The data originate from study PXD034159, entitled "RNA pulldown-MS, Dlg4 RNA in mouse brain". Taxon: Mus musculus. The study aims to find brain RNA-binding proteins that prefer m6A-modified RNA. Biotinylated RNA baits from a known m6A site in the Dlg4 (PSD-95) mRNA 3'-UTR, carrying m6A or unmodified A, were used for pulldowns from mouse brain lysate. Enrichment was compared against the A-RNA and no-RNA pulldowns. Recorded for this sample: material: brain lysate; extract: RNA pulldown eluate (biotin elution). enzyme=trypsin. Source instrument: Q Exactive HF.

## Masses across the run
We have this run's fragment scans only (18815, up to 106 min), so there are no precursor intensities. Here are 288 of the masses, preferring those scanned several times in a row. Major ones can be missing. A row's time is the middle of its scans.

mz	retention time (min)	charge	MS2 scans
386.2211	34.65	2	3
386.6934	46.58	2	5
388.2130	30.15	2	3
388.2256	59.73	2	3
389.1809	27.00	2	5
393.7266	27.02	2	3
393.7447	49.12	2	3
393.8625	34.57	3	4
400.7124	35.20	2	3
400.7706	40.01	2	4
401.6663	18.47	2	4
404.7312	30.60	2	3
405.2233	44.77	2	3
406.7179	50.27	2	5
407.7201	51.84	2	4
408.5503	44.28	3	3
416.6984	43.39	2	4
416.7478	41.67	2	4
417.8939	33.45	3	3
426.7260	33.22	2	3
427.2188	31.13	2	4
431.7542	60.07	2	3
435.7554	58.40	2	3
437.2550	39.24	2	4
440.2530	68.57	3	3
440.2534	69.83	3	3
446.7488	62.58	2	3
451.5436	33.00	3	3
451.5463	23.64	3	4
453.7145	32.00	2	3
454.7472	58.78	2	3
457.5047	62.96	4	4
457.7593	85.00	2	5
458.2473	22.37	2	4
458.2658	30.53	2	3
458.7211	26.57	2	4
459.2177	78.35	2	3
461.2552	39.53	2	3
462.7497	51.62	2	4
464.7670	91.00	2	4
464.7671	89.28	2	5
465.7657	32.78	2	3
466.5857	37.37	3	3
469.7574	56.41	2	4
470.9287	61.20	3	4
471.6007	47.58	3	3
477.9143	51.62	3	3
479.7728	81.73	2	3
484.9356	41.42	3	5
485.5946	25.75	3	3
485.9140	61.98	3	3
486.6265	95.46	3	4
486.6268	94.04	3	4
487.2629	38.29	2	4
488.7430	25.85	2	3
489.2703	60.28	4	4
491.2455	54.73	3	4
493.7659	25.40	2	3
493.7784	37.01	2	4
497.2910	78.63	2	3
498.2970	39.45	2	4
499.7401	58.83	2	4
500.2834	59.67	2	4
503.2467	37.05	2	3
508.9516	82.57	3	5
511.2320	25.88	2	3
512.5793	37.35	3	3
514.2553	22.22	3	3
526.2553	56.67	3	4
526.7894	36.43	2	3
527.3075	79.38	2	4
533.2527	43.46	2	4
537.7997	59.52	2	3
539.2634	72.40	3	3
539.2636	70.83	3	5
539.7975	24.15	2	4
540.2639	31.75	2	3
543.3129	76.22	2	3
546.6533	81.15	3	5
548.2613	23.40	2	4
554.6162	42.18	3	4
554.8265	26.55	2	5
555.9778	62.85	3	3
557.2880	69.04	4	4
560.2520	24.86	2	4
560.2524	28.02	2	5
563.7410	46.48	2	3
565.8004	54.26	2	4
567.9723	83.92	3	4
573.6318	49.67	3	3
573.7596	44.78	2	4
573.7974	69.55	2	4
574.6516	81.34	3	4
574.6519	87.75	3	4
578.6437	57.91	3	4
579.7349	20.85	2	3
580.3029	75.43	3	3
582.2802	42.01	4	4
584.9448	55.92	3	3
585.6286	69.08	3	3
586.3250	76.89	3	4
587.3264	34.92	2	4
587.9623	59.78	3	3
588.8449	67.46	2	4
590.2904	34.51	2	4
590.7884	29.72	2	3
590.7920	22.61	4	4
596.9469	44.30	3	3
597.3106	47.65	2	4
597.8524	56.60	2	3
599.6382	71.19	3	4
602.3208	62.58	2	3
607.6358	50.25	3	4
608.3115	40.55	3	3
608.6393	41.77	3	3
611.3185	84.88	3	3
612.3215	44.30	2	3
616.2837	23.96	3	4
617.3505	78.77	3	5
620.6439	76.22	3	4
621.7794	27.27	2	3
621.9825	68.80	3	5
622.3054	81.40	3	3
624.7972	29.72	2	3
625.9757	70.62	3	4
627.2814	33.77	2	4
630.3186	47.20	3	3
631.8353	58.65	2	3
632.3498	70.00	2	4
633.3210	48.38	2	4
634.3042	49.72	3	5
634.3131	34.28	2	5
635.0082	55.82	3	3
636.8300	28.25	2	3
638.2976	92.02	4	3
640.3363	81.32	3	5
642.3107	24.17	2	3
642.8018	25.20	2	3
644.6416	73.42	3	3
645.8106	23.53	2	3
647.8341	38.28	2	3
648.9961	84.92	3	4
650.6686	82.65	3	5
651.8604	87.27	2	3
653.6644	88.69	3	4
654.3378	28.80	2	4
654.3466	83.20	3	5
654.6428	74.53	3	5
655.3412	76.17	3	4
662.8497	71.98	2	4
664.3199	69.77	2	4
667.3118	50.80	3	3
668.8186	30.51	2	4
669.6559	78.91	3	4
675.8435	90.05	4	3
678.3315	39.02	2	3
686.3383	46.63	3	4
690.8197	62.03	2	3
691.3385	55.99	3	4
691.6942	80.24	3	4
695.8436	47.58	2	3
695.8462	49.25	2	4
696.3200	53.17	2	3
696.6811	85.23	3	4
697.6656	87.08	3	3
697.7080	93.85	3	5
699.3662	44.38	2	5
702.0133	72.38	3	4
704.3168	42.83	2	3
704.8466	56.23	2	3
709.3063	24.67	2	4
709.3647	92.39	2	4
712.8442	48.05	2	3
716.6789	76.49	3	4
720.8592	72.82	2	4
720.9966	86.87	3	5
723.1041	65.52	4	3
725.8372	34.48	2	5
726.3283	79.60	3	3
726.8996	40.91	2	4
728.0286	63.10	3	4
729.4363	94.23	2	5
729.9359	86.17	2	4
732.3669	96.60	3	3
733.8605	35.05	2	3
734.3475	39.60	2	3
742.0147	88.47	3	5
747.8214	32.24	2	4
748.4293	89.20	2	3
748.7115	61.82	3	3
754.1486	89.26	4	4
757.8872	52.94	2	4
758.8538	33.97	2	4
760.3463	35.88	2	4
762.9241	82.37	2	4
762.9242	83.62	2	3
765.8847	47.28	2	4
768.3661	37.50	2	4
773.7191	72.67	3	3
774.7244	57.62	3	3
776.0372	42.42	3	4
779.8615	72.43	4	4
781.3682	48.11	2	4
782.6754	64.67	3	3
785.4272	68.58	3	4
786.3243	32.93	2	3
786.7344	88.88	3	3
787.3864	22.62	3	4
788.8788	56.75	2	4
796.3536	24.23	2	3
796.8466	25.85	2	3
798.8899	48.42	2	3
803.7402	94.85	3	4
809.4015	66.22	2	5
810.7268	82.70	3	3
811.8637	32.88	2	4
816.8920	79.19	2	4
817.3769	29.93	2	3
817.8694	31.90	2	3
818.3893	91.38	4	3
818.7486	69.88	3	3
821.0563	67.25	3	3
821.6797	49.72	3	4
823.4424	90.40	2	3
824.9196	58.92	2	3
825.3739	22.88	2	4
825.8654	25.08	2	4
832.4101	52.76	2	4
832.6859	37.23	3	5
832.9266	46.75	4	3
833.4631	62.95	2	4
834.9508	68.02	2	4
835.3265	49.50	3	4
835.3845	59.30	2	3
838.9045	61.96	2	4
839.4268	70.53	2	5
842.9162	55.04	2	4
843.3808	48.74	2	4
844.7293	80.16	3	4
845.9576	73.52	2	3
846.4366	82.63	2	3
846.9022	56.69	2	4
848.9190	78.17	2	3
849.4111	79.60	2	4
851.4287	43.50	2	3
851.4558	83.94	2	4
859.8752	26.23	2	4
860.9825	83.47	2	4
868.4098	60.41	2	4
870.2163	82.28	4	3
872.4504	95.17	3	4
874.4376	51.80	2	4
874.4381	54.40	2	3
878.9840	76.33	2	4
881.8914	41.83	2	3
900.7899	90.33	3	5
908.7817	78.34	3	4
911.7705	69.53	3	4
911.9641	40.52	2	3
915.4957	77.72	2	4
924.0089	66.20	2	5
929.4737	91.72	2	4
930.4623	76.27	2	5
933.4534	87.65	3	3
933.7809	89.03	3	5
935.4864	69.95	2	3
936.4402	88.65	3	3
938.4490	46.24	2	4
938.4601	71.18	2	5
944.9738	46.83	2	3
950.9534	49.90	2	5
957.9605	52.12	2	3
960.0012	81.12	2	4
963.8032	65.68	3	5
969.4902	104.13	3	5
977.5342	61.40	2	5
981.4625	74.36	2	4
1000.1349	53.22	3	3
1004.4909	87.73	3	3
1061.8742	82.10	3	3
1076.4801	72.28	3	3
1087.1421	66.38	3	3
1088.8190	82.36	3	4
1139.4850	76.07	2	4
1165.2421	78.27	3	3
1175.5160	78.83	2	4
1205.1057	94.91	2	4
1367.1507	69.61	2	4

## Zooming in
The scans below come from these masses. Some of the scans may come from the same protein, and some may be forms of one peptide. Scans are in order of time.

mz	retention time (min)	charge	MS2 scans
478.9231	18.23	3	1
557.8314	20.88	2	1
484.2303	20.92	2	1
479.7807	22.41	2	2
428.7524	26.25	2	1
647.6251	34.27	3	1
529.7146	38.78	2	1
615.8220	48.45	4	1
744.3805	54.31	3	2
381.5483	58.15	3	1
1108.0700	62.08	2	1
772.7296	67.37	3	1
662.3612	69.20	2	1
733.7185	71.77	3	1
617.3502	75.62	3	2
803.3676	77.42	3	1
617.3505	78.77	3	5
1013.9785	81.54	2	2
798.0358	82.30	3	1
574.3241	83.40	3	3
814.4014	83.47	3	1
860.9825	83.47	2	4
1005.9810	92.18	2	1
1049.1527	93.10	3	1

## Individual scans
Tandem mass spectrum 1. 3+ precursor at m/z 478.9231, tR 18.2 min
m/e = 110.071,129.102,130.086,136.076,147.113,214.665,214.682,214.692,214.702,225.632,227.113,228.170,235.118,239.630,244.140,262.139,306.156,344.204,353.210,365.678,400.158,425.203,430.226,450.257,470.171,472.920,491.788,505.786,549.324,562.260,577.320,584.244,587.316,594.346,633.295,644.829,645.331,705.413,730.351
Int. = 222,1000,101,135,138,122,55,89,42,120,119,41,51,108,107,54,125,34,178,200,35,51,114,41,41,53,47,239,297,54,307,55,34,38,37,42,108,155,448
Putative peptide: SRPHVKPAHYDK
Reliability: 99%
Protein: tRNA-dihydrouridine(47) synthase [NAD(P)(+)]-like (Dus3l, Q91XI1)
Peak assignments:
imm H: 110.07
y(1)-H2O: 129.10
y(1)-NH3: 130.09
imm Y: 136.08
y(1): 147.11
b(2)-NH3: 227.11
int(VK): 228.17
int(PH): 235.12
b(4)++: 239.63
b(2): 244.14
y(2): 262.14
int(PAH): 306.16
b(6)-H2O++: 344.20
b(6)++: 353.21
y(6)++: 365.68
y(3): 425.20
parent-H2O+++: 472.92
b(9)++: 505.79
a(5): 549.32
y(4): 562.26
b(5): 577.32
int(PAHYD): 584.24
b(10)++: 587.32
y(5): 633.30
b(11)++: 644.83
b(6): 705.41
y(6): 730.35

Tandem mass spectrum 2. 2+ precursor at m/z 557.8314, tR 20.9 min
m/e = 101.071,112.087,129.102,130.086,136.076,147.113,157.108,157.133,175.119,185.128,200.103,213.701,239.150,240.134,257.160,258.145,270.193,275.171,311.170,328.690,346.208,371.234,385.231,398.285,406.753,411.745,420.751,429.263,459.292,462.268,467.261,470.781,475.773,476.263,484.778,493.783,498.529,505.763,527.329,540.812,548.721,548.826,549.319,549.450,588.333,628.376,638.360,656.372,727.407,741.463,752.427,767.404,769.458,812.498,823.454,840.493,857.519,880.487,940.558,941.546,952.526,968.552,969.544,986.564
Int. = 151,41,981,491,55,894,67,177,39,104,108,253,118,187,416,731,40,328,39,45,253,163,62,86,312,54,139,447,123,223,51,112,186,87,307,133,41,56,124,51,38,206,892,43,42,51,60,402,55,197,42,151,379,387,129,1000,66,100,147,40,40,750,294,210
Putative peptide: RLKEELAQK
Reliability: 99%
Protein: Coronin-2B (Coro2b, Q8BH44)
Peak assignments:
imm Q: 101.07
imm R-NH3: 112.09
y(1)-H2O: 129.10
y(1)-NH3: 130.09
y(1): 147.11
int(LA-CO): 157.13
int(LA): 185.13
int(AQ): 200.10
y(2)-H2O: 257.16
y(2)-NH3: 258.15
b(2): 270.19
y(2): 275.17
b(5)++: 328.69
y(3): 346.21
b(6)++: 385.23
b(3): 398.29
b(7)-H2O++: 411.75
b(7)++: 420.75
y(4): 459.29
y(8)-H2O++: 470.78
b(8)-H2O++: 475.77
b(8)-NH3++: 476.26
b(8)++: 484.78
b(4): 527.33
parent-H2O++: 548.83
parent-NH3++: 549.32
y(5): 588.33
a(5): 628.38
b(5)-H2O: 638.36
b(5): 656.37
a(6): 741.46
b(6)-NH3: 752.43
b(6): 769.46
a(7): 812.50
b(7): 840.49
a(8): 940.56
b(8): 968.55

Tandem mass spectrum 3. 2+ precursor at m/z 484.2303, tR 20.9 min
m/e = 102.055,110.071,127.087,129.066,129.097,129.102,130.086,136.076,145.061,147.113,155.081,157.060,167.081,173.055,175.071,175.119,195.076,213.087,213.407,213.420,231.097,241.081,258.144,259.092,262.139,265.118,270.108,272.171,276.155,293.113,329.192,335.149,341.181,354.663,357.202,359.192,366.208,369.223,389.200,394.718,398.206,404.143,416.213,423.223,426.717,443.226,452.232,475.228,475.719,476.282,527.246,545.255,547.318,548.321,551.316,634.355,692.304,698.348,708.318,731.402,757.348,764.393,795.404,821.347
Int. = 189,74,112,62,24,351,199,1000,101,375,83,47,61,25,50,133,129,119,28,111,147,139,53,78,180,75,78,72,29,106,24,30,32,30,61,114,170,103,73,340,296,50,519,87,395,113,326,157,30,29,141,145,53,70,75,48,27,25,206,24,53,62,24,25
Putative peptide: DGPM(ox)KFEK
Reliability: 99%
Protein: Protein LSM14 homolog A (Lsm14a, Q8K2F8)
Peak assignments:
imm E: 102.06
y(1)-H2O: 129.10
y(1)-NH3: 130.09
a(2): 145.06
y(1): 147.11
b(2): 173.06
y(2)-H2O: 258.14
b(3): 270.11
y(2): 276.16
y(6)-CH4SO++: 366.21
y(6)-H2O++: 389.20
y(7)-CH4SO++: 394.72
y(6)++: 398.21
y(3): 423.22
y(7)++: 426.72
parent-CH4SO++: 452.23
parent-H2O++: 475.23
parent-NH3++: 475.72
y(4): 551.32
y(5)-CH4SO: 634.36
b(6): 692.30
y(5): 698.35
y(6)-CH4SO: 731.40
b(7)-CH4SO: 757.35
y(6): 795.40
b(7): 821.35

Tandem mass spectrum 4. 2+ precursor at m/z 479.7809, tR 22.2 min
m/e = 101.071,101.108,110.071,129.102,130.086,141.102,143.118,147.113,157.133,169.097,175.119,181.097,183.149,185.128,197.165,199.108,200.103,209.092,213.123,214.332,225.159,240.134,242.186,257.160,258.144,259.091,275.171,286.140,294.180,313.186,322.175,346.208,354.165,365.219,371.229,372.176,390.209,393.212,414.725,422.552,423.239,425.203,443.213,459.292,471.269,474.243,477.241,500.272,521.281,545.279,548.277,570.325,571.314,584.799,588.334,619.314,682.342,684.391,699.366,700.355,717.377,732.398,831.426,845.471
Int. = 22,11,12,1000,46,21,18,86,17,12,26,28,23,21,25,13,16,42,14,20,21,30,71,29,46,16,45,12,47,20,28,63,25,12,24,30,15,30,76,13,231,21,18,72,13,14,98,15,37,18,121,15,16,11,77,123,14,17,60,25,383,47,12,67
Against scan 2, this peptide measures about 156.10 Da lighter. Shared peaks include scan 2's y(1), y(2), y(3), y(4) and y(5). Moved by the same mass: that scan's b(3) to 242.19 (b(2) here), b(4) to 371.23 (b(3) here), b(5) to 500.27 (b(4) here), b(7) to 684.39 (b(6) here).
Putative peptide: LKEELAQK
Reliability: 99%
Protein: Coronin-2B (Coro2b, Q8BH44)
Peak assignments:
imm Q: 101.07
imm K: 101.11
y(1)-H2O: 129.10
y(1)-NH3: 130.09
y(1): 147.11
int(LA-CO): 157.13
int(LA): 185.13
int(AQ): 200.10
b(2)-NH3: 225.16
b(2): 242.19
y(2)-H2O: 257.16
y(2)-NH3: 258.14
int(EE): 259.09
y(2): 275.17
int(LAQ): 313.19
y(3): 346.21
int(EEL-H2O): 354.17
b(3): 371.23
int(EEL): 372.18
y(7)-NH3++: 414.73
y(7)++: 423.24
int(EELA): 443.21
y(4): 459.29
parent-NH3++: 471.27
b(4): 500.27
y(5)-H2O: 570.33
y(5): 588.33
b(6): 684.39
y(6)-H2O: 699.37
y(6)-NH3: 700.36
y(6): 717.38
y(7): 845.47
Looks chimeric with: EPIAASTNR/2 at m/z 479.75, with y(1) 175.12, y(3) 390.21, y(4) 477.24, y(5) 548.28, y(6) 619.31, y(7) 732.40

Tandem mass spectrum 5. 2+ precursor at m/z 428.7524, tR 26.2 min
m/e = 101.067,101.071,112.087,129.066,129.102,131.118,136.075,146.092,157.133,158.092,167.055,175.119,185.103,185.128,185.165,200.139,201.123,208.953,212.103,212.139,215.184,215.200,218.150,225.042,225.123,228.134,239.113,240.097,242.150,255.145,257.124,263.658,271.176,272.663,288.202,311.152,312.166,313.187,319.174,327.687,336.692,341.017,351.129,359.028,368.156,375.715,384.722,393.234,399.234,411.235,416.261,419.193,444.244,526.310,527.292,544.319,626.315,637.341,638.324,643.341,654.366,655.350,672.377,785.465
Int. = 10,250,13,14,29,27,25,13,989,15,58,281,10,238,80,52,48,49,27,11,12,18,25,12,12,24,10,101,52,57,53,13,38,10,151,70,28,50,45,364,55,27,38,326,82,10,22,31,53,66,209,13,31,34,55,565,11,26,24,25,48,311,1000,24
Putative peptide: ALQQQLR
Reliability: 99%
Protein: tRNA-dihydrouridine(47) synthase [NAD(P)(+)]-like (Dus3l, Q91XI1)
Peak assignments:
imm Q: 101.07
imm R-NH3: 112.09
a(2): 157.13
y(1)-NH3: 158.09
y(1): 175.12
b(2): 185.13
int(LQ): 242.15
int(QQ): 257.12
y(2)-NH3: 271.18
y(4)++: 272.66
y(2): 288.20
b(3): 313.19
y(5)++: 336.69
y(6)-NH3++: 384.72
y(6)++: 393.23
y(3)-NH3: 399.23
y(3): 416.26
y(4)-H2O: 526.31
y(4)-NH3: 527.29
y(4): 544.32
y(5)-NH3: 655.35
y(5): 672.38
y(6): 785.47

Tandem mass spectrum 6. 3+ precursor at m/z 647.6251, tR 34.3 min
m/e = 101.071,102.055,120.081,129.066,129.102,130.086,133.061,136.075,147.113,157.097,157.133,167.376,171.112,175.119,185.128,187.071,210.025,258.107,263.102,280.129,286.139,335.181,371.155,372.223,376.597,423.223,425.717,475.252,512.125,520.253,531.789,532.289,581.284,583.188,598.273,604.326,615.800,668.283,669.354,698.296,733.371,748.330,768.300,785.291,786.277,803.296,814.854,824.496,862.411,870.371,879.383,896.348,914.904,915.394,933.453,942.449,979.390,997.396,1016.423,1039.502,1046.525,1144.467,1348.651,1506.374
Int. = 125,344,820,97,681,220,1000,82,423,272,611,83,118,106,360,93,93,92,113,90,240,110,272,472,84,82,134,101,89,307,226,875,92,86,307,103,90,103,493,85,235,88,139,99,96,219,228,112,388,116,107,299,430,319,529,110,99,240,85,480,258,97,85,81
Putative peptide: QEGAC(cam)QEVPTGDPAEPGAK
Reliability: 90%
Protein: tRNA-dihydrouridine(47) synthase [NAD(P)(+)]-like (Dus3l, Q91XI1)
Peak assignments:
a(1): 101.07
imm E: 102.06
y(1)-H2O: 129.10
y(1)-NH3: 130.09
y(1): 147.11
b(2): 258.11
y(7)++: 335.18
int(PTGD): 371.16
y(4): 372.22
y(11)++: 520.25
y(7): 669.35
b(7)-H2O: 785.29
b(7): 803.30
y(10): 942.45
y(11): 1039.50

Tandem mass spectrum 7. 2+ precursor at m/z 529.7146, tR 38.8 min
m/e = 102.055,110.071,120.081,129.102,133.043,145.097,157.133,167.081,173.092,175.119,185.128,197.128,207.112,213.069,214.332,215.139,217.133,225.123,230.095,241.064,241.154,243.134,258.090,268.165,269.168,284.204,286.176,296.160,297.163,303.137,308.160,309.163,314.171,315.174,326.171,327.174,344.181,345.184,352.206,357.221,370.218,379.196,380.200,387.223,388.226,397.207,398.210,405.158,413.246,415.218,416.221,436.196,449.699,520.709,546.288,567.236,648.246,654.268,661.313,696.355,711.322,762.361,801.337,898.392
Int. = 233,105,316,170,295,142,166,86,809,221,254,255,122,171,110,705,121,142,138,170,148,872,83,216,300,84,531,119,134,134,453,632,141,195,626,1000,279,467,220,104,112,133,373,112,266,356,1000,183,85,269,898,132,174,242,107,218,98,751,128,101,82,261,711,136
Putative peptide: C(cam)PFSMTC(cam)R
Reliability: 99%
Protein: tRNA-dihydrouridine(47) synthase [NAD(P)(+)]-like (Dus3l, Q91XI1)
Peak assignments:
imm F: 120.08
a(1): 133.04
y(1): 175.12
a(2): 230.10
b(2): 258.09
b(3): 405.16
y(3): 436.20
y(7)++: 449.70
parent-H2O++: 520.71
y(4): 567.24
y(5): 654.27
y(6): 801.34
y(7): 898.39
Looks chimeric with: NKHEAMITDLEER/3 at m/z 529.26, with y(4) 546.29, y(5) 661.31, b(6) 711.32, y(6) 762.36

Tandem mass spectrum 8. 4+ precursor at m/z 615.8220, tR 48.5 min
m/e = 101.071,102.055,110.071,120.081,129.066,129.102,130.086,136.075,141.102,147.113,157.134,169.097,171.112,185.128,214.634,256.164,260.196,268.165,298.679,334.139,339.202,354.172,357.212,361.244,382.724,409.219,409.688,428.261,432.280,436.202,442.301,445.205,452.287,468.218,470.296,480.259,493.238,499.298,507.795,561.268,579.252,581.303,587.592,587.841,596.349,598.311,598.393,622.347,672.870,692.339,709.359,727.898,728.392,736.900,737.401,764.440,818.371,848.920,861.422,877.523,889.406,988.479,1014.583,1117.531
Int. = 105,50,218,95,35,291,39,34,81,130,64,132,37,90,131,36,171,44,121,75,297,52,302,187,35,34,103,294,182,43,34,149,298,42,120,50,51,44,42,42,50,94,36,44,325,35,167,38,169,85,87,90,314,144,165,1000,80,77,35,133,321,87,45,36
Putative peptide: KSPTM(ox)EQAVQTASAHLPAPAPVGR
Reliability: 99%
Protein: Protein LSM14 homolog A (Lsm14a, Q8K2F8)
Peak assignments:
imm Q: 101.07
imm E: 102.06
imm H: 110.07
int(PA-CO): 141.10
int(PA): 169.10
int(AV): 171.11
y(4)++: 214.63
int(APV): 268.17
y(6)++: 298.68
y(8)++: 382.72
int(SAHL): 409.22
b(7)++: 409.69
y(4): 428.26
b(8)-H2O++: 436.20
b(8)++: 445.21
y(5): 499.30
y(10)++: 507.80
b(5): 561.27
y(6): 596.35
y(13)++: 622.35
y(14)++: 672.87
y(15)-H2O++: 727.90
y(15)-NH3++: 728.39
y(15)++: 736.90
y(15)++ isotope: 737.40
y(8): 764.44
b(7): 818.37
b(16)++: 848.92
y(9): 877.52
b(8): 889.41
b(9): 988.48
y(10): 1014.58

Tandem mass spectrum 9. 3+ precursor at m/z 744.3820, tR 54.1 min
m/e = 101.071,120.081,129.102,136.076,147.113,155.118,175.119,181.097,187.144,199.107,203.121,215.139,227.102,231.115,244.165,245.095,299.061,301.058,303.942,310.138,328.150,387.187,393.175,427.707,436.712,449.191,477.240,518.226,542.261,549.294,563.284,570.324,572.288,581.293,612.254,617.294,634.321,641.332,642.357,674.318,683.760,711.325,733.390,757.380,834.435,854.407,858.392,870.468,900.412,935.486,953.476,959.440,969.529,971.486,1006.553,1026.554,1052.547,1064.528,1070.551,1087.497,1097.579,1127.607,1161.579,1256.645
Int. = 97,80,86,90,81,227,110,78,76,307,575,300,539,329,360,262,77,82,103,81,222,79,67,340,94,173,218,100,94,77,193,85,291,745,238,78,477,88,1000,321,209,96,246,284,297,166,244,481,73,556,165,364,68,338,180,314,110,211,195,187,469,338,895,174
Putative peptide: LTQSPM(ox)PTVVPETTVAM(ox)ATPK
Reliability: 99%
Protein: tRNA-dihydrouridine(47) synthase [NAD(P)(+)]-like (Dus3l, Q91XI1)
Peak assignments:
imm Q: 101.07
y(1)-H2O: 129.10
y(1): 147.11
a(2): 187.14
b(2): 215.14
y(2): 244.17
int(PET-H2O): 310.14
int(PET): 328.15
int(PM(ox)PTV): 542.26
y(11)-CH4SO++: 549.29
y(5): 563.28
y(6)-CH4SO: 570.32
y(11)-H2O++: 572.29
y(11)++: 581.29
y(6)-NH3: 617.29
y(6): 634.32
int(PM(ox)PTVV): 641.33
b(6): 674.32
y(7): 733.39
y(8): 834.44
b(8)-H2O: 854.41
y(9): 935.49
b(9)-H2O: 953.48
b(9): 971.49
b(10)-CH4SO: 1006.55
b(10)-H2O: 1052.55
y(10): 1064.53
b(10): 1070.55
y(11)-CH4SO: 1097.58
y(11): 1161.58

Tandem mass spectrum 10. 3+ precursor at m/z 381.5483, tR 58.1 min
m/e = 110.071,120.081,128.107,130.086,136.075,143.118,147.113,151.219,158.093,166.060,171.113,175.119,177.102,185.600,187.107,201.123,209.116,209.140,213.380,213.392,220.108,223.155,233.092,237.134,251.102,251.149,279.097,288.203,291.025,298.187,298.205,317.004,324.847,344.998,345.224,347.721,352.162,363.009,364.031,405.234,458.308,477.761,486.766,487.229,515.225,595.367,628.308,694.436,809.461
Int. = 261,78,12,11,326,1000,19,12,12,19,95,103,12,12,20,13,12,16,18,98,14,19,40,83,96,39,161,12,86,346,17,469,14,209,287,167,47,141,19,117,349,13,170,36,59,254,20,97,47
Putative peptide: GIYDVHIGLR
Reliability: 99%
Protein: H(+)/Cl(-) exchange transporter 6 (Clcn6, O35454)
Peak assignments:
imm H: 110.07
imm Y: 136.08
a(2): 143.12
y(1)-NH3: 158.09
b(2): 171.11
y(1): 175.12
int(VH-CO): 209.14
int(HI-CO): 223.16
int(VH): 237.13
int(YD-CO): 251.10
int(HI): 251.15
int(YD): 279.10
y(2): 288.20
y(5)++: 298.19
y(8)+++: 324.85
y(3): 345.22
y(6)++: 347.72
int(DVH): 352.16
y(7)++: 405.23
y(4): 458.31
y(8)-H2O++: 477.76
y(8)++: 486.77
int(YDVH): 515.23
y(5): 595.37
y(6): 694.44
y(7): 809.46

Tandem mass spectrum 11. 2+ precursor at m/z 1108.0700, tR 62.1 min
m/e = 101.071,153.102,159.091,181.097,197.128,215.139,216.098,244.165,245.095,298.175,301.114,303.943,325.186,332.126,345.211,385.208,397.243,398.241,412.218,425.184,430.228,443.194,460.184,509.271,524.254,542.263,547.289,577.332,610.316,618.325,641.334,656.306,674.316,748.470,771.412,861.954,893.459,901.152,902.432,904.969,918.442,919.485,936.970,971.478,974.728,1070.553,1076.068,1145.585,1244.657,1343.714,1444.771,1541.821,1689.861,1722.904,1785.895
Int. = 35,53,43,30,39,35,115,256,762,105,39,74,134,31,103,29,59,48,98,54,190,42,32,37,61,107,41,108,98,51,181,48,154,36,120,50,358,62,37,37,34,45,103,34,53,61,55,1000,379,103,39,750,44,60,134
Relative to scan 9, this peptide measures about 16.00 Da lighter. Recurring here: scan 9's b(2), b(6), b(9), b(10) and y(2). Shifted by that mass: scan 9's y(5) to 547.29, y(6) to 618.33, y(9) to 919.49, y(11) to 1145.59.
Putative peptide: LTQSPM(ox)PTVVPETTVAMATPK
Reliability: 99%
Protein: tRNA-dihydrouridine(47) synthase [NAD(P)(+)]-like (Dus3l, Q91XI1)
Peak assignments:
imm Q: 101.07
b(2)-H2O: 197.13
b(2): 215.14
int(QS): 216.10
y(2): 244.17
int(PM(ox)): 245.10
int(PTV): 298.18
b(3)-H2O: 325.19
int(SPM(ox)): 332.13
y(3): 345.21
int(PTVV): 397.24
y(4)-H2O: 398.24
b(4)-H2O: 412.22
b(4): 430.23
int(PM(ox)PT): 443.19
int(QSPM(ox)): 460.18
b(5)-H2O: 509.27
int(PM(ox)PTV): 542.26
y(5): 547.29
b(6)-CH4SO: 610.32
y(6): 618.33
int(PM(ox)PTVV): 641.33
b(6)-H2O: 656.31
b(6): 674.32
y(15)++: 771.41
y(17)++: 893.46
y(18)-CH4SO++: 904.97
y(9): 919.49
y(18)++: 936.97
b(9): 971.48
b(10): 1070.55
parent-CH4SO++: 1076.07
y(11): 1145.59
y(12): 1244.66
y(13): 1343.71
y(14): 1444.77
y(15): 1541.82
y(17): 1785.90

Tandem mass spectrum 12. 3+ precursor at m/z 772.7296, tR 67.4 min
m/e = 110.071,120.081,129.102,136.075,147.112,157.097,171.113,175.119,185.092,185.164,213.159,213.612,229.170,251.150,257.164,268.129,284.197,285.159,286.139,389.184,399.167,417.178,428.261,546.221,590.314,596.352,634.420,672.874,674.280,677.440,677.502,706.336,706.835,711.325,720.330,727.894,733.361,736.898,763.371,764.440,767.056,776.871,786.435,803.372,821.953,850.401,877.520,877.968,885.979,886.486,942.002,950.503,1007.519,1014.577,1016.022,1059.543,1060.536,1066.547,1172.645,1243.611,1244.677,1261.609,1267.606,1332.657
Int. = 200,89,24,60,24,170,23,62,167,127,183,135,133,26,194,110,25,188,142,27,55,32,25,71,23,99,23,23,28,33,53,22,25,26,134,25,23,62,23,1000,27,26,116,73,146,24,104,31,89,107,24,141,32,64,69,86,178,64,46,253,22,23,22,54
Compared with scan 8, the neutral mass is about 144.09 Da lighter. The peaks in common include that scan's y(4), y(6), y(8), y(9), y(10), y(14)++ and y(15)++. Shifted by that mass, divided by the ion's charge: that scan's b(5) to 417.18 (b(4) here), b(7) to 674.28 (b(6) here), b(16)++ to 776.87 (b(15)++ here).
Putative peptide: SPTMEQAVQTASAHLPAPAPVGR
Reliability: 99%
Protein: Protein LSM14 homolog A (Lsm14a, Q8K2F8)
Peak assignments:
imm H: 110.07
a(2): 157.10
int(AV): 171.11
y(1): 175.12
b(2): 185.09
int(HL): 251.15
b(3)-H2O: 268.13
b(3): 286.14
a(4): 389.18
b(4)-H2O: 399.17
b(4): 417.18
y(4): 428.26
b(5): 546.22
y(6): 596.35
y(14)++: 672.87
b(6): 674.28
b(14)-H2O++: 711.33
b(14)++: 720.33
y(15)-H2O++: 727.89
y(15)++: 736.90
y(8): 764.44
parent-NH3+++: 767.06
b(15)++: 776.87
y(16)++: 786.44
y(17)++: 821.95
y(9): 877.52
y(18)++: 885.98
y(18)++ isotope: 886.49
y(19)++: 950.50
y(20)-NH3++: 1007.52
y(10): 1014.58
y(20)++: 1016.02
y(21)++: 1066.55
y(12): 1172.65

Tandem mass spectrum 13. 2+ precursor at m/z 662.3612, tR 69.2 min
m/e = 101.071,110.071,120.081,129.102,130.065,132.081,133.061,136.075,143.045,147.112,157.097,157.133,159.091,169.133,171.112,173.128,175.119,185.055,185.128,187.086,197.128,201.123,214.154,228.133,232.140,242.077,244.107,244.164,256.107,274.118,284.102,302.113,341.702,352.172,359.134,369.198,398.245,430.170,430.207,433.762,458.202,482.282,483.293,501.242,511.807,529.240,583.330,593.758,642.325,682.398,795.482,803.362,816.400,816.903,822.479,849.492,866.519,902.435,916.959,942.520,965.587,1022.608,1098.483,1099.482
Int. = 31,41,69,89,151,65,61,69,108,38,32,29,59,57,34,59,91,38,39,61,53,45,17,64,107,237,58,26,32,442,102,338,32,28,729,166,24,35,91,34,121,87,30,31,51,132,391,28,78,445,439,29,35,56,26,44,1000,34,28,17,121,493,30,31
Putative peptide: DWGVALVTLHGR
Reliability: 99%
Protein: tRNA-dihydrouridine(47) synthase [NAD(P)(+)]-like (Dus3l, Q91XI1)
Peak assignments:
imm H: 110.07
int(GV-CO): 129.10
int(GV): 157.10
int(AL-CO): 157.13
imm W: 159.09
int(VA): 171.11
int(VT-CO): 173.13
y(1): 175.12
int(AL): 185.13
int(VT): 201.12
int(GVA): 228.13
y(2): 232.14
int(WG): 244.11
a(2): 274.12
b(2)-H2O: 284.10
b(2): 302.11
y(6)++: 341.70
y(3)-NH3: 352.17
b(3): 359.13
y(3): 369.20
y(7)++: 398.25
a(4): 430.21
y(8)++: 433.76
b(4): 458.20
y(4): 482.28
y(9)++: 483.29
a(5): 501.24
y(10)++: 511.81
b(5): 529.24
y(5): 583.33
b(6): 642.33
y(6): 682.40
y(7): 795.48
y(8)-NH3: 849.49
y(8): 866.52
y(9): 965.59
y(10): 1022.61

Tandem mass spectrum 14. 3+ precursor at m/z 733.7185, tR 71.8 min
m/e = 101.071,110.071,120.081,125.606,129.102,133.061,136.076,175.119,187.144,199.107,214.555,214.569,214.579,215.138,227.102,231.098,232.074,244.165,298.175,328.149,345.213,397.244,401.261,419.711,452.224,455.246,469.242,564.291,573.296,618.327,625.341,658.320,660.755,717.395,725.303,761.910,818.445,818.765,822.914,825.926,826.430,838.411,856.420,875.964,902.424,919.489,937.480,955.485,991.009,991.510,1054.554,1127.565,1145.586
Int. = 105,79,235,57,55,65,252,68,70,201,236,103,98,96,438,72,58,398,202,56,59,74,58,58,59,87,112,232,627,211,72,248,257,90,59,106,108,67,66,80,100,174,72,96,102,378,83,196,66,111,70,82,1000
Against scan 11, this peptide measures about 15.99 Da lighter. The peaks in common include that scan's b(2), y(2), y(3), y(6), y(9) and y(11). Shifted by that mass: that scan's b(6) to 658.32, b(9) to 955.49, b(10) to 1054.55.
Putative peptide: LTQSPMPTVVPETTVAMATPK
Reliability: 99%
Protein: tRNA-dihydrouridine(47) synthase [NAD(P)(+)]-like (Dus3l, Q91XI1)
Peak assignments:
imm Q: 101.07
y(1)-H2O: 129.10
a(2): 187.14
int(PT): 199.11
b(2): 215.14
int(PE): 227.10
int(ET): 231.10
y(2): 244.17
int(PTV): 298.18
int(PET): 328.15
y(3): 345.21
int(PTVV): 397.24
y(11)-H2O++: 564.29
y(11)++: 573.30
y(6): 618.33
int(PMPTVV): 625.34
b(6): 658.32
y(7): 717.40
y(8): 818.45
b(8)-H2O: 838.41
b(8): 856.42
y(9): 919.49
b(9)-H2O: 937.48
b(9): 955.49
b(10): 1054.55
y(11)-H2O: 1127.57
y(11): 1145.59

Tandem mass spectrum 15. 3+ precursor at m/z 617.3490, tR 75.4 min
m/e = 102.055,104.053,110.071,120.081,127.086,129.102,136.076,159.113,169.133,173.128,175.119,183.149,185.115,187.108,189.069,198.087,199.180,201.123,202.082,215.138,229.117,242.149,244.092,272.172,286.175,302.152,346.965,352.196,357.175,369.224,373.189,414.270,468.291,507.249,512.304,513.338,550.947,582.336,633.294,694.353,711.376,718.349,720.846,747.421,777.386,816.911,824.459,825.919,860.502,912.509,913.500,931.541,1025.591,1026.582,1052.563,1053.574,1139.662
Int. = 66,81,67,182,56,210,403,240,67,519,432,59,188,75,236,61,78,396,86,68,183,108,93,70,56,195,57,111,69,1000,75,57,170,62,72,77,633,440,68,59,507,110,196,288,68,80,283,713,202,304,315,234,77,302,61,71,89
Putative peptide: KSVVVN(deam)GIDLLENVPPR
Reliability: 95%
Protein: Coronin-2B (Coro2b, Q8BH44)
Peak assignments:
imm E: 102.06
y(1): 175.12
y(3)++: 185.12
y(2): 272.17
int(SVV): 286.18
y(3)-NH3: 352.20
int(LEN): 357.18
y(3): 369.22
b(4): 414.27
y(4): 468.29
b(5): 513.34
y(5): 582.34
y(6)-NH3: 694.35
y(6): 711.38
y(7): 824.46
b(9): 913.50
b(10): 1026.58
y(9): 1052.56
y(9) isotope: 1053.57
b(11): 1139.66

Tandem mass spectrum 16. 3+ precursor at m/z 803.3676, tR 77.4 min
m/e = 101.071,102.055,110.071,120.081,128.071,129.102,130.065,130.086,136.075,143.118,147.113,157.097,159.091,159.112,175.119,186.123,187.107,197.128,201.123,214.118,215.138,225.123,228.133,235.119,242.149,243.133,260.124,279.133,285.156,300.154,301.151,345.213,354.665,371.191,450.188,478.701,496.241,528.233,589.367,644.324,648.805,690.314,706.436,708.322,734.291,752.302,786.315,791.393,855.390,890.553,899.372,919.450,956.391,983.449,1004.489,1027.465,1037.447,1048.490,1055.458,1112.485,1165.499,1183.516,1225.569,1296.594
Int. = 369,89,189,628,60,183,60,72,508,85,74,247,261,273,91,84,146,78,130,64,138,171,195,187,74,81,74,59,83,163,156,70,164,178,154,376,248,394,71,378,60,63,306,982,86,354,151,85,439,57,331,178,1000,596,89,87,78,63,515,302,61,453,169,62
Putative peptide: HPC(cam)EDIFGVQLEGAFPDTM(ox)TK
Reliability: 99%
Protein: tRNA-dihydrouridine(47) synthase [NAD(P)(+)]-like (Dus3l, Q91XI1)
Peak assignments:
imm Q: 101.07
imm E: 102.06
imm H: 110.07
imm F: 120.08
y(1)-H2O: 129.10
y(1)-NH3: 130.09
y(1): 147.11
int(GV): 157.10
int(LE-CO): 215.14
int(LE-H2O): 225.12
int(VQ): 228.13
b(2): 235.12
int(QL): 242.15
int(LE): 243.13
int(GVQ): 285.16
int(LEG): 300.15
y(6)++: 354.67
int(QLE): 371.19
b(7)++: 450.19
b(8)++: 478.70
y(4): 496.24
b(9)++: 528.23
y(6)-CH4SO: 644.32
b(11)++: 648.81
y(6)-H2O: 690.31
y(6): 708.32
b(6)-H2O: 734.29
b(6): 752.30
y(7)-CH4SO: 791.39
y(7): 855.39
b(7): 899.37
y(9)-CH4SO: 919.45
b(8): 956.39
y(9): 983.45
a(9): 1027.47
b(9)-H2O: 1037.45
y(10)-CH4SO: 1048.49
b(9): 1055.46
y(10): 1112.49
b(10)-H2O: 1165.50
b(10): 1183.52
y(11): 1225.57
b(11): 1296.59

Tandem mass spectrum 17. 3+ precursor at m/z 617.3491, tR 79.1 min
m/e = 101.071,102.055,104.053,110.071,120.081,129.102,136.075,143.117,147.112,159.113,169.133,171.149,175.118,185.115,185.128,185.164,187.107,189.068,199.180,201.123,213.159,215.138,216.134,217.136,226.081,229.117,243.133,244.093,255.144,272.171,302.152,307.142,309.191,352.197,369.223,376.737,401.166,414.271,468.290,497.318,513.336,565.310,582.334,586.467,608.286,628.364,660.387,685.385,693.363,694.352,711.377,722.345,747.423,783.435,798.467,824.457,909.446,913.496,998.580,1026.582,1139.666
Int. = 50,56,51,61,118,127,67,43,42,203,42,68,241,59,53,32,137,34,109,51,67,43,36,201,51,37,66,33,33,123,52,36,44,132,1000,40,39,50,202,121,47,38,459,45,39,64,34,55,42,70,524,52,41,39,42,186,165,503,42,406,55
Same precursor as scan 15, but 4 min later. The peaks in common include scan 15's y(1), y(2), y(3), y(3)++, y(4), y(5), y(6) and y(7).
Putative peptide: KSVVVN(deam)GIDLLENVPPR
Reliability: 99%
Protein: Coronin-2B (Coro2b, Q8BH44)
Peak assignments:
imm E: 102.06
int(SV-CO): 159.11
y(1): 175.12
y(3)++: 185.12
int(SV): 187.11
int(ID-CO): 201.12
int(LE-CO): 215.14
b(2): 216.13
int(EN-H2O): 226.08
int(ID): 229.12
int(LE): 243.13
int(EN): 244.09
y(2)-NH3: 255.14
y(2): 272.17
y(3)-NH3: 352.20
y(3): 369.22
int(N(deam)GID): 401.17
b(4): 414.27
y(4): 468.29
b(5): 513.34
y(5)-NH3: 565.31
y(5): 582.33
b(6): 628.36
b(7): 685.39
y(6)-H2O: 693.36
y(6)-NH3: 694.35
y(6): 711.38
b(8): 798.47
y(7): 824.46
b(9): 913.50
a(10): 998.58
b(10): 1026.58
b(11): 1139.67

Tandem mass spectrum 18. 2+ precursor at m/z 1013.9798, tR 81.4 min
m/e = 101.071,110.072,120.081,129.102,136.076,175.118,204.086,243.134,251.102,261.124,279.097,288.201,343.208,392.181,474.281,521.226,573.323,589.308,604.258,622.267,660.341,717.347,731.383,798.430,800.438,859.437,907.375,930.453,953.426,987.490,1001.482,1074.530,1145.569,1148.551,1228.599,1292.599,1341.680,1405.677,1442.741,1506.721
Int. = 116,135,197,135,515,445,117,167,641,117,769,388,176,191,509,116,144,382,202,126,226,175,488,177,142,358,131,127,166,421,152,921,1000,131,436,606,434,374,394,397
Putative peptide: DYLETLM(ox)ASQQAADWIR
Reliability: 99%
Protein: tRNA-dihydrouridine(47) synthase [NAD(P)(+)]-like (Dus3l, Q91XI1)
Peak assignments:
imm Q: 101.07
imm Y: 136.08
y(1): 175.12
int(LE): 243.13
a(2): 251.10
int(LM(ox)): 261.12
b(2): 279.10
y(2): 288.20
b(3): 392.18
y(3): 474.28
b(4): 521.23
y(4): 589.31
b(5)-H2O: 604.26
b(5): 622.27
y(5): 660.34
b(6)-H2O: 717.35
y(6): 731.38
y(7): 859.44
b(8): 953.43
y(8): 987.49
y(9): 1074.53
y(10): 1145.57
y(11)-CH4SO: 1228.60
y(11): 1292.60
y(12)-CH4SO: 1341.68
y(12): 1405.68
y(13)-CH4SO: 1442.74
y(13): 1506.72

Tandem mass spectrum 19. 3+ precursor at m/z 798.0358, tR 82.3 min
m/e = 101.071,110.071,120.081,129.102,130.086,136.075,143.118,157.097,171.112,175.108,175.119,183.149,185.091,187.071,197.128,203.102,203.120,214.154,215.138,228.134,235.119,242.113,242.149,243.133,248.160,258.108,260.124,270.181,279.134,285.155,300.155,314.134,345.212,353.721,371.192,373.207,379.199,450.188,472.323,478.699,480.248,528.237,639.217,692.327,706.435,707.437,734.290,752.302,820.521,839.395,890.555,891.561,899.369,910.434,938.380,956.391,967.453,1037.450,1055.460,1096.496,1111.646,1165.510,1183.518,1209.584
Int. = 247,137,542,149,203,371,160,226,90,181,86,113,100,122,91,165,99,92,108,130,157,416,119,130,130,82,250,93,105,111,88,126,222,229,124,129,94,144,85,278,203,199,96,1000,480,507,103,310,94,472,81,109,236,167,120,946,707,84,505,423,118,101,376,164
Relative to scan 16, the neutral mass is about 16.00 Da lighter. Shared peaks include scan 16's b(6), b(7), b(7)++, b(8), b(8)++, b(9), b(9)++ and b(10). Moved by the same mass: that scan's y(4) to 480.25, y(6) to 692.33, y(7) to 839.40, y(9) to 967.45, y(10) to 1096.50.
Putative peptide: HPC(cam)EDIFGVQLEGAFPDTMTK
Reliability: 99%
Protein: tRNA-dihydrouridine(47) synthase [NAD(P)(+)]-like (Dus3l, Q91XI1)
Peak assignments:
imm Q: 101.07
imm H: 110.07
imm F: 120.08
y(1)-H2O: 129.10
y(1)-NH3: 130.09
int(GV): 157.10
int(EG): 187.07
int(QL-CO): 214.15
int(LE-CO): 215.14
int(VQ): 228.13
b(2): 235.12
int(QL): 242.15
int(LE): 243.13
y(2): 248.16
int(EGA): 258.11
int(GVQ): 285.16
int(LEG): 300.16
int(PDT): 314.13
int(QLE): 371.19
y(3): 379.20
b(7)++: 450.19
b(8)++: 478.70
y(4): 480.25
b(9)++: 528.24
b(5): 639.22
y(6): 692.33
b(6)-H2O: 734.29
b(6): 752.30
y(7): 839.40
b(7): 899.37
y(8): 910.43
b(8)-H2O: 938.38
b(8): 956.39
y(9): 967.45
b(9)-H2O: 1037.45
b(9): 1055.46
y(10): 1096.50
b(10)-H2O: 1165.51
b(10): 1183.52
y(11): 1209.58
Looks chimeric with: TTGIVMDSGDGVTHTVPIYEGYALPHAILR/4 at m/z 796.66, with y(1) 175.12, b(2) 203.10, b(3) 260.12, b(4) 373.21, y(4) 472.32, y(6) 706.44, y(8) 890.56

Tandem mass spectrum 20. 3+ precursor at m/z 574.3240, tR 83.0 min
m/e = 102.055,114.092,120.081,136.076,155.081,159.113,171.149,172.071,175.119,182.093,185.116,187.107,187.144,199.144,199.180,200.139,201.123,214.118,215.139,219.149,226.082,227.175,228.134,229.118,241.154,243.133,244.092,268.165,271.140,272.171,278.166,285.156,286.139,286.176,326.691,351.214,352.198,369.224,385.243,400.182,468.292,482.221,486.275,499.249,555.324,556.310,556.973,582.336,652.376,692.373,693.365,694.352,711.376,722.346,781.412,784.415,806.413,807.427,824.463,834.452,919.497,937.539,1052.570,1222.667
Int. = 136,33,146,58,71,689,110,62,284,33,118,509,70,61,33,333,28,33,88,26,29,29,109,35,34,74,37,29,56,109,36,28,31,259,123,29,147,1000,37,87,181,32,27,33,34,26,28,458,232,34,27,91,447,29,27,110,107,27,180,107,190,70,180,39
Compared with scan 15, the neutral mass is about 129.08 Da lighter. Recurring here: that scan's y(2), y(3), y(3)++, y(4), y(5), y(6), y(7) and y(9). Shifted by that mass: that scan's b(9) to 784.42 (b(8) here).
Putative peptide: SVVVNGIDLLENVPPR
Reliability: 99%
Protein: Coronin-2B (Coro2b, Q8BH44)
Peak assignments:
imm E: 102.06
a(2): 159.11
int(VV-CO): 171.15
int(NG): 172.07
y(1): 175.12
y(3)++: 185.12
b(2): 187.11
int(VV): 199.14
int(LL-CO): 199.18
int(ID-CO): 201.12
int(VN): 214.12
int(LE-CO): 215.14
int(EN-H2O): 226.08
int(LL): 227.18
int(ID): 229.12
int(LE): 243.13
int(EN): 244.09
b(3)-H2O: 268.17
int(VNG): 271.14
y(2): 272.17
int(NGI): 285.16
int(GID): 286.14
b(3): 286.18
y(3)-H2O: 351.21
y(3)-NH3: 352.20
y(3): 369.22
b(4): 385.24
int(NGID): 400.18
y(4): 468.29
b(6): 556.31
y(5): 582.34
y(6)-H2O: 693.37
y(6)-NH3: 694.35
y(6): 711.38
b(8): 784.42
y(7)-NH3: 807.43
y(7): 824.46
y(8): 937.54
y(9): 1052.57
y(11): 1222.67

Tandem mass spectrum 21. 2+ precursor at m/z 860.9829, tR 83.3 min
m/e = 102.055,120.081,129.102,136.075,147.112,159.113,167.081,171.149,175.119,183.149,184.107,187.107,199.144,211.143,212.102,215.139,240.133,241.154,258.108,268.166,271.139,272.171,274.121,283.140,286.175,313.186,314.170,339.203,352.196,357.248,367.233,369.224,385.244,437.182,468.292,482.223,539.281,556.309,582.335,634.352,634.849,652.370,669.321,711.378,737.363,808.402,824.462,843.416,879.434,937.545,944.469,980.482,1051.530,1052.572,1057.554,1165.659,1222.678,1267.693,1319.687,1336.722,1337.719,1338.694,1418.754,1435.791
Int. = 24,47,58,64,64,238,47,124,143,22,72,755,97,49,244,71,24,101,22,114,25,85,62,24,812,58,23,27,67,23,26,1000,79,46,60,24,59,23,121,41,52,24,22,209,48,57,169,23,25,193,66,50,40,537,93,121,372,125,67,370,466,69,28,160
The same neutral mass as scan 20, at another charge and at about the same time. Shared peaks include scan 20's y(3), y(4), y(5), y(6), y(7), y(8), y(9) and y(11).
Putative peptide: SVVVNGIDLLENVPPR
Reliability: 99%
Protein: Coronin-2B (Coro2b, Q8BH44)
Peak assignments:
imm E: 102.06
a(2): 159.11
int(VV-CO): 171.15
y(1): 175.12
b(2): 187.11
int(VV): 199.14
b(3)-H2O: 268.17
int(VNG): 271.14
y(2): 272.17
b(3): 286.18
int(VVN): 313.19
y(3)-NH3: 352.20
a(4): 357.25
b(4)-H2O: 367.23
y(3): 369.22
b(4): 385.24
y(4): 468.29
b(6)-NH3: 539.28
b(6): 556.31
y(5): 582.34
b(7)-NH3: 652.37
y(6): 711.38
y(7): 824.46
y(8): 937.55
y(9): 1052.57
y(10): 1165.66
y(11): 1222.68
y(12)-NH3: 1319.69
y(12): 1336.72
y(12) isotope: 1337.72
y(13)-NH3: 1418.75
y(13): 1435.79

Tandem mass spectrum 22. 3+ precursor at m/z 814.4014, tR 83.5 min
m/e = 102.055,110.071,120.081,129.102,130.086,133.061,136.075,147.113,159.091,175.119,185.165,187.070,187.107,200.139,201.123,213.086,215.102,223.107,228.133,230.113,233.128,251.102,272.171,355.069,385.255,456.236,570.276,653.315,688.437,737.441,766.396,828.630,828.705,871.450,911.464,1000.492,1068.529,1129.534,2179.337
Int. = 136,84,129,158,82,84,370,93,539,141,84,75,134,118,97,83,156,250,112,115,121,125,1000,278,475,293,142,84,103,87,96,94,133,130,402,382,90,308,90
Putative peptide: TPEELTILGETQEEEDEILPR
Reliability: 90%
Protein: H(+)/Cl(-) exchange transporter 6 (Clcn6, O35454)
Peak assignments:
imm E: 102.06
y(1): 175.12
y(2): 272.17
y(3): 385.26
b(5): 570.28
b(6)-H2O: 653.32
b(7)-H2O: 766.40
y(7): 871.45
y(8): 1000.49
y(9): 1129.53

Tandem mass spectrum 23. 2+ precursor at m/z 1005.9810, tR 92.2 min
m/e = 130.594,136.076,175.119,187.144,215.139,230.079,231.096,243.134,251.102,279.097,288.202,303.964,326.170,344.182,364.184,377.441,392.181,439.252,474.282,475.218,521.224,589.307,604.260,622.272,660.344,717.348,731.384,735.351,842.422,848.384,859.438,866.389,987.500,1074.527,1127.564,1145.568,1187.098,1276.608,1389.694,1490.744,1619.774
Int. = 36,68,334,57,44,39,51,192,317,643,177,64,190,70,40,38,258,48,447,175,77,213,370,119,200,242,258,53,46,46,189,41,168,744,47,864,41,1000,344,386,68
Relative to scan 18, the neutral mass is about 16.00 Da lighter. Shared peaks include scan 18's y(3), y(4), y(5), y(6), y(7), y(8), y(9) and y(10). Shifted by that mass: that scan's y(11) to 1276.61, y(12) to 1389.69, y(13) to 1490.74.
Putative peptide: DYLETLMASQQAADWIR
Reliability: 99%
Protein: tRNA-dihydrouridine(47) synthase [NAD(P)(+)]-like (Dus3l, Q91XI1)
Peak assignments:
imm Y: 136.08
y(1): 175.12
int(TL-CO): 187.14
int(TL): 215.14
int(ET): 231.10
int(LE): 243.13
a(2): 251.10
b(2): 279.10
y(2): 288.20
int(LET-H2O): 326.17
int(LET): 344.18
a(3): 364.18
b(3): 392.18
y(3): 474.28
int(ETLM): 475.22
b(4): 521.22
y(4): 589.31
b(5)-H2O: 604.26
b(5): 622.27
y(5): 660.34
b(6)-H2O: 717.35
y(6): 731.38
b(6): 735.35
y(7)-NH3: 842.42
b(7)-H2O: 848.38
y(7): 859.44
b(7): 866.39
y(8): 987.50
y(9): 1074.53
y(10)-H2O: 1127.56
y(10): 1145.57
y(11): 1276.61
y(12): 1389.69
y(13): 1490.74
y(14): 1619.77

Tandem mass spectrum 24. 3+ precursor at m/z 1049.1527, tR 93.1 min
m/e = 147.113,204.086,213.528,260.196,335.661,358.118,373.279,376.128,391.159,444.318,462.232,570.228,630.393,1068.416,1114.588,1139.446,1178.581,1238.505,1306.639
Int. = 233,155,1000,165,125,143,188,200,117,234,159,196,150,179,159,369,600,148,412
Putative peptide: FGADVTC(cam)GEMAVC(cam)TNLLQGQM(ox)SEWALLK
Reliability: 90%
Protein: tRNA-dihydrouridine(47) synthase [NAD(P)(+)]-like (Dus3l, Q91XI1)
Peak assignments:
y(1): 147.11
y(2): 260.20
int(C(cam)TN-H2O): 358.12
y(3): 373.28
int(C(cam)TN): 376.13
b(4): 391.16
y(4): 444.32
y(5): 630.39
b(10): 1068.42
y(10)-CH4SO: 1114.59
b(11): 1139.45
y(10): 1178.58
b(12): 1238.51
y(11): 1306.64

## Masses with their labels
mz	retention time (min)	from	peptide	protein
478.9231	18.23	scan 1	SRPHVKPAHYDK	Dus3l
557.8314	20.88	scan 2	RLKEELAQK	Coro2b
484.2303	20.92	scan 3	DGPM(ox)KFEK	Lsm14a
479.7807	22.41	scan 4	LKEELAQK	Coro2b
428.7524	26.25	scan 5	ALQQQLR	Dus3l
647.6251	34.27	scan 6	QEGAC(cam)QEVPTGDPAEPGAK	Dus3l
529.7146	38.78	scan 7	C(cam)PFSMTC(cam)R	Dus3l
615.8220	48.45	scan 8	KSPTM(ox)EQAVQTASAHLPAPAPVGR	Lsm14a
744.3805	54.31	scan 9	LTQSPM(ox)PTVVPETTVAM(ox)ATPK	Dus3l
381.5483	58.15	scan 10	GIYDVHIGLR	Clcn6
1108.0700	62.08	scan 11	LTQSPM(ox)PTVVPETTVAMATPK	Dus3l
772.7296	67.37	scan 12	SPTMEQAVQTASAHLPAPAPVGR	Lsm14a
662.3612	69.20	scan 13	DWGVALVTLHGR	Dus3l
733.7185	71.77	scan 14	LTQSPMPTVVPETTVAMATPK	Dus3l
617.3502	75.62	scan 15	KSVVVN(deam)GIDLLENVPPR	Coro2b
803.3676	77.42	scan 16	HPC(cam)EDIFGVQLEGAFPDTM(ox)TK	Dus3l
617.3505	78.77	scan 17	KSVVVN(deam)GIDLLENVPPR	Coro2b
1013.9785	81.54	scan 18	DYLETLM(ox)ASQQAADWIR	Dus3l
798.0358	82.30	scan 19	HPC(cam)EDIFGVQLEGAFPDTMTK	Dus3l
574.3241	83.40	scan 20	SVVVNGIDLLENVPPR	Coro2b
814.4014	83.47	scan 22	TPEELTILGETQEEEDEILPR	Clcn6
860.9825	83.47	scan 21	SVVVNGIDLLENVPPR	Coro2b
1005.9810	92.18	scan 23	DYLETLMASQQAADWIR	Dus3l
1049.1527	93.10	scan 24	FGADVTC(cam)GEMAVC(cam)TNLLQGQM(ox)SEWALLK	Dus3l

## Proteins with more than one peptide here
- Scans 1, 5, 6, 7, 9, 11, 13, 14, 16, 18, 19, 23 and 24: 9 peptides of tRNA-dihydrouridine(47) synthase [NAD(P)(+)]-like (Dus3l, Q91XI1). These scans cover residues 46-64, 98-109, 160-167, 202-208, 224-244, 314-341, 343-363, 443-454 and 596-612 of its 637 residues.
- Scans 2, 4, 15, 17, 20 and 21: 4 peptides of Coronin-2B (Coro2b, Q8BH44). These scans cover residues 417-433 and 451-459 of its 480 residues.
- Scans 3, 8 and 12: 3 peptides of Protein LSM14 homolog A (Lsm14a, Q8K2F8). These scans cover residues 191-214 and 286-293 of its 462 residues.
- Scans 10 and 22: 2 peptides of H(+)/Cl(-) exchange transporter 6 (Clcn6, O35454). These scans cover residues 25-45 and 575-584 of its 870 residues.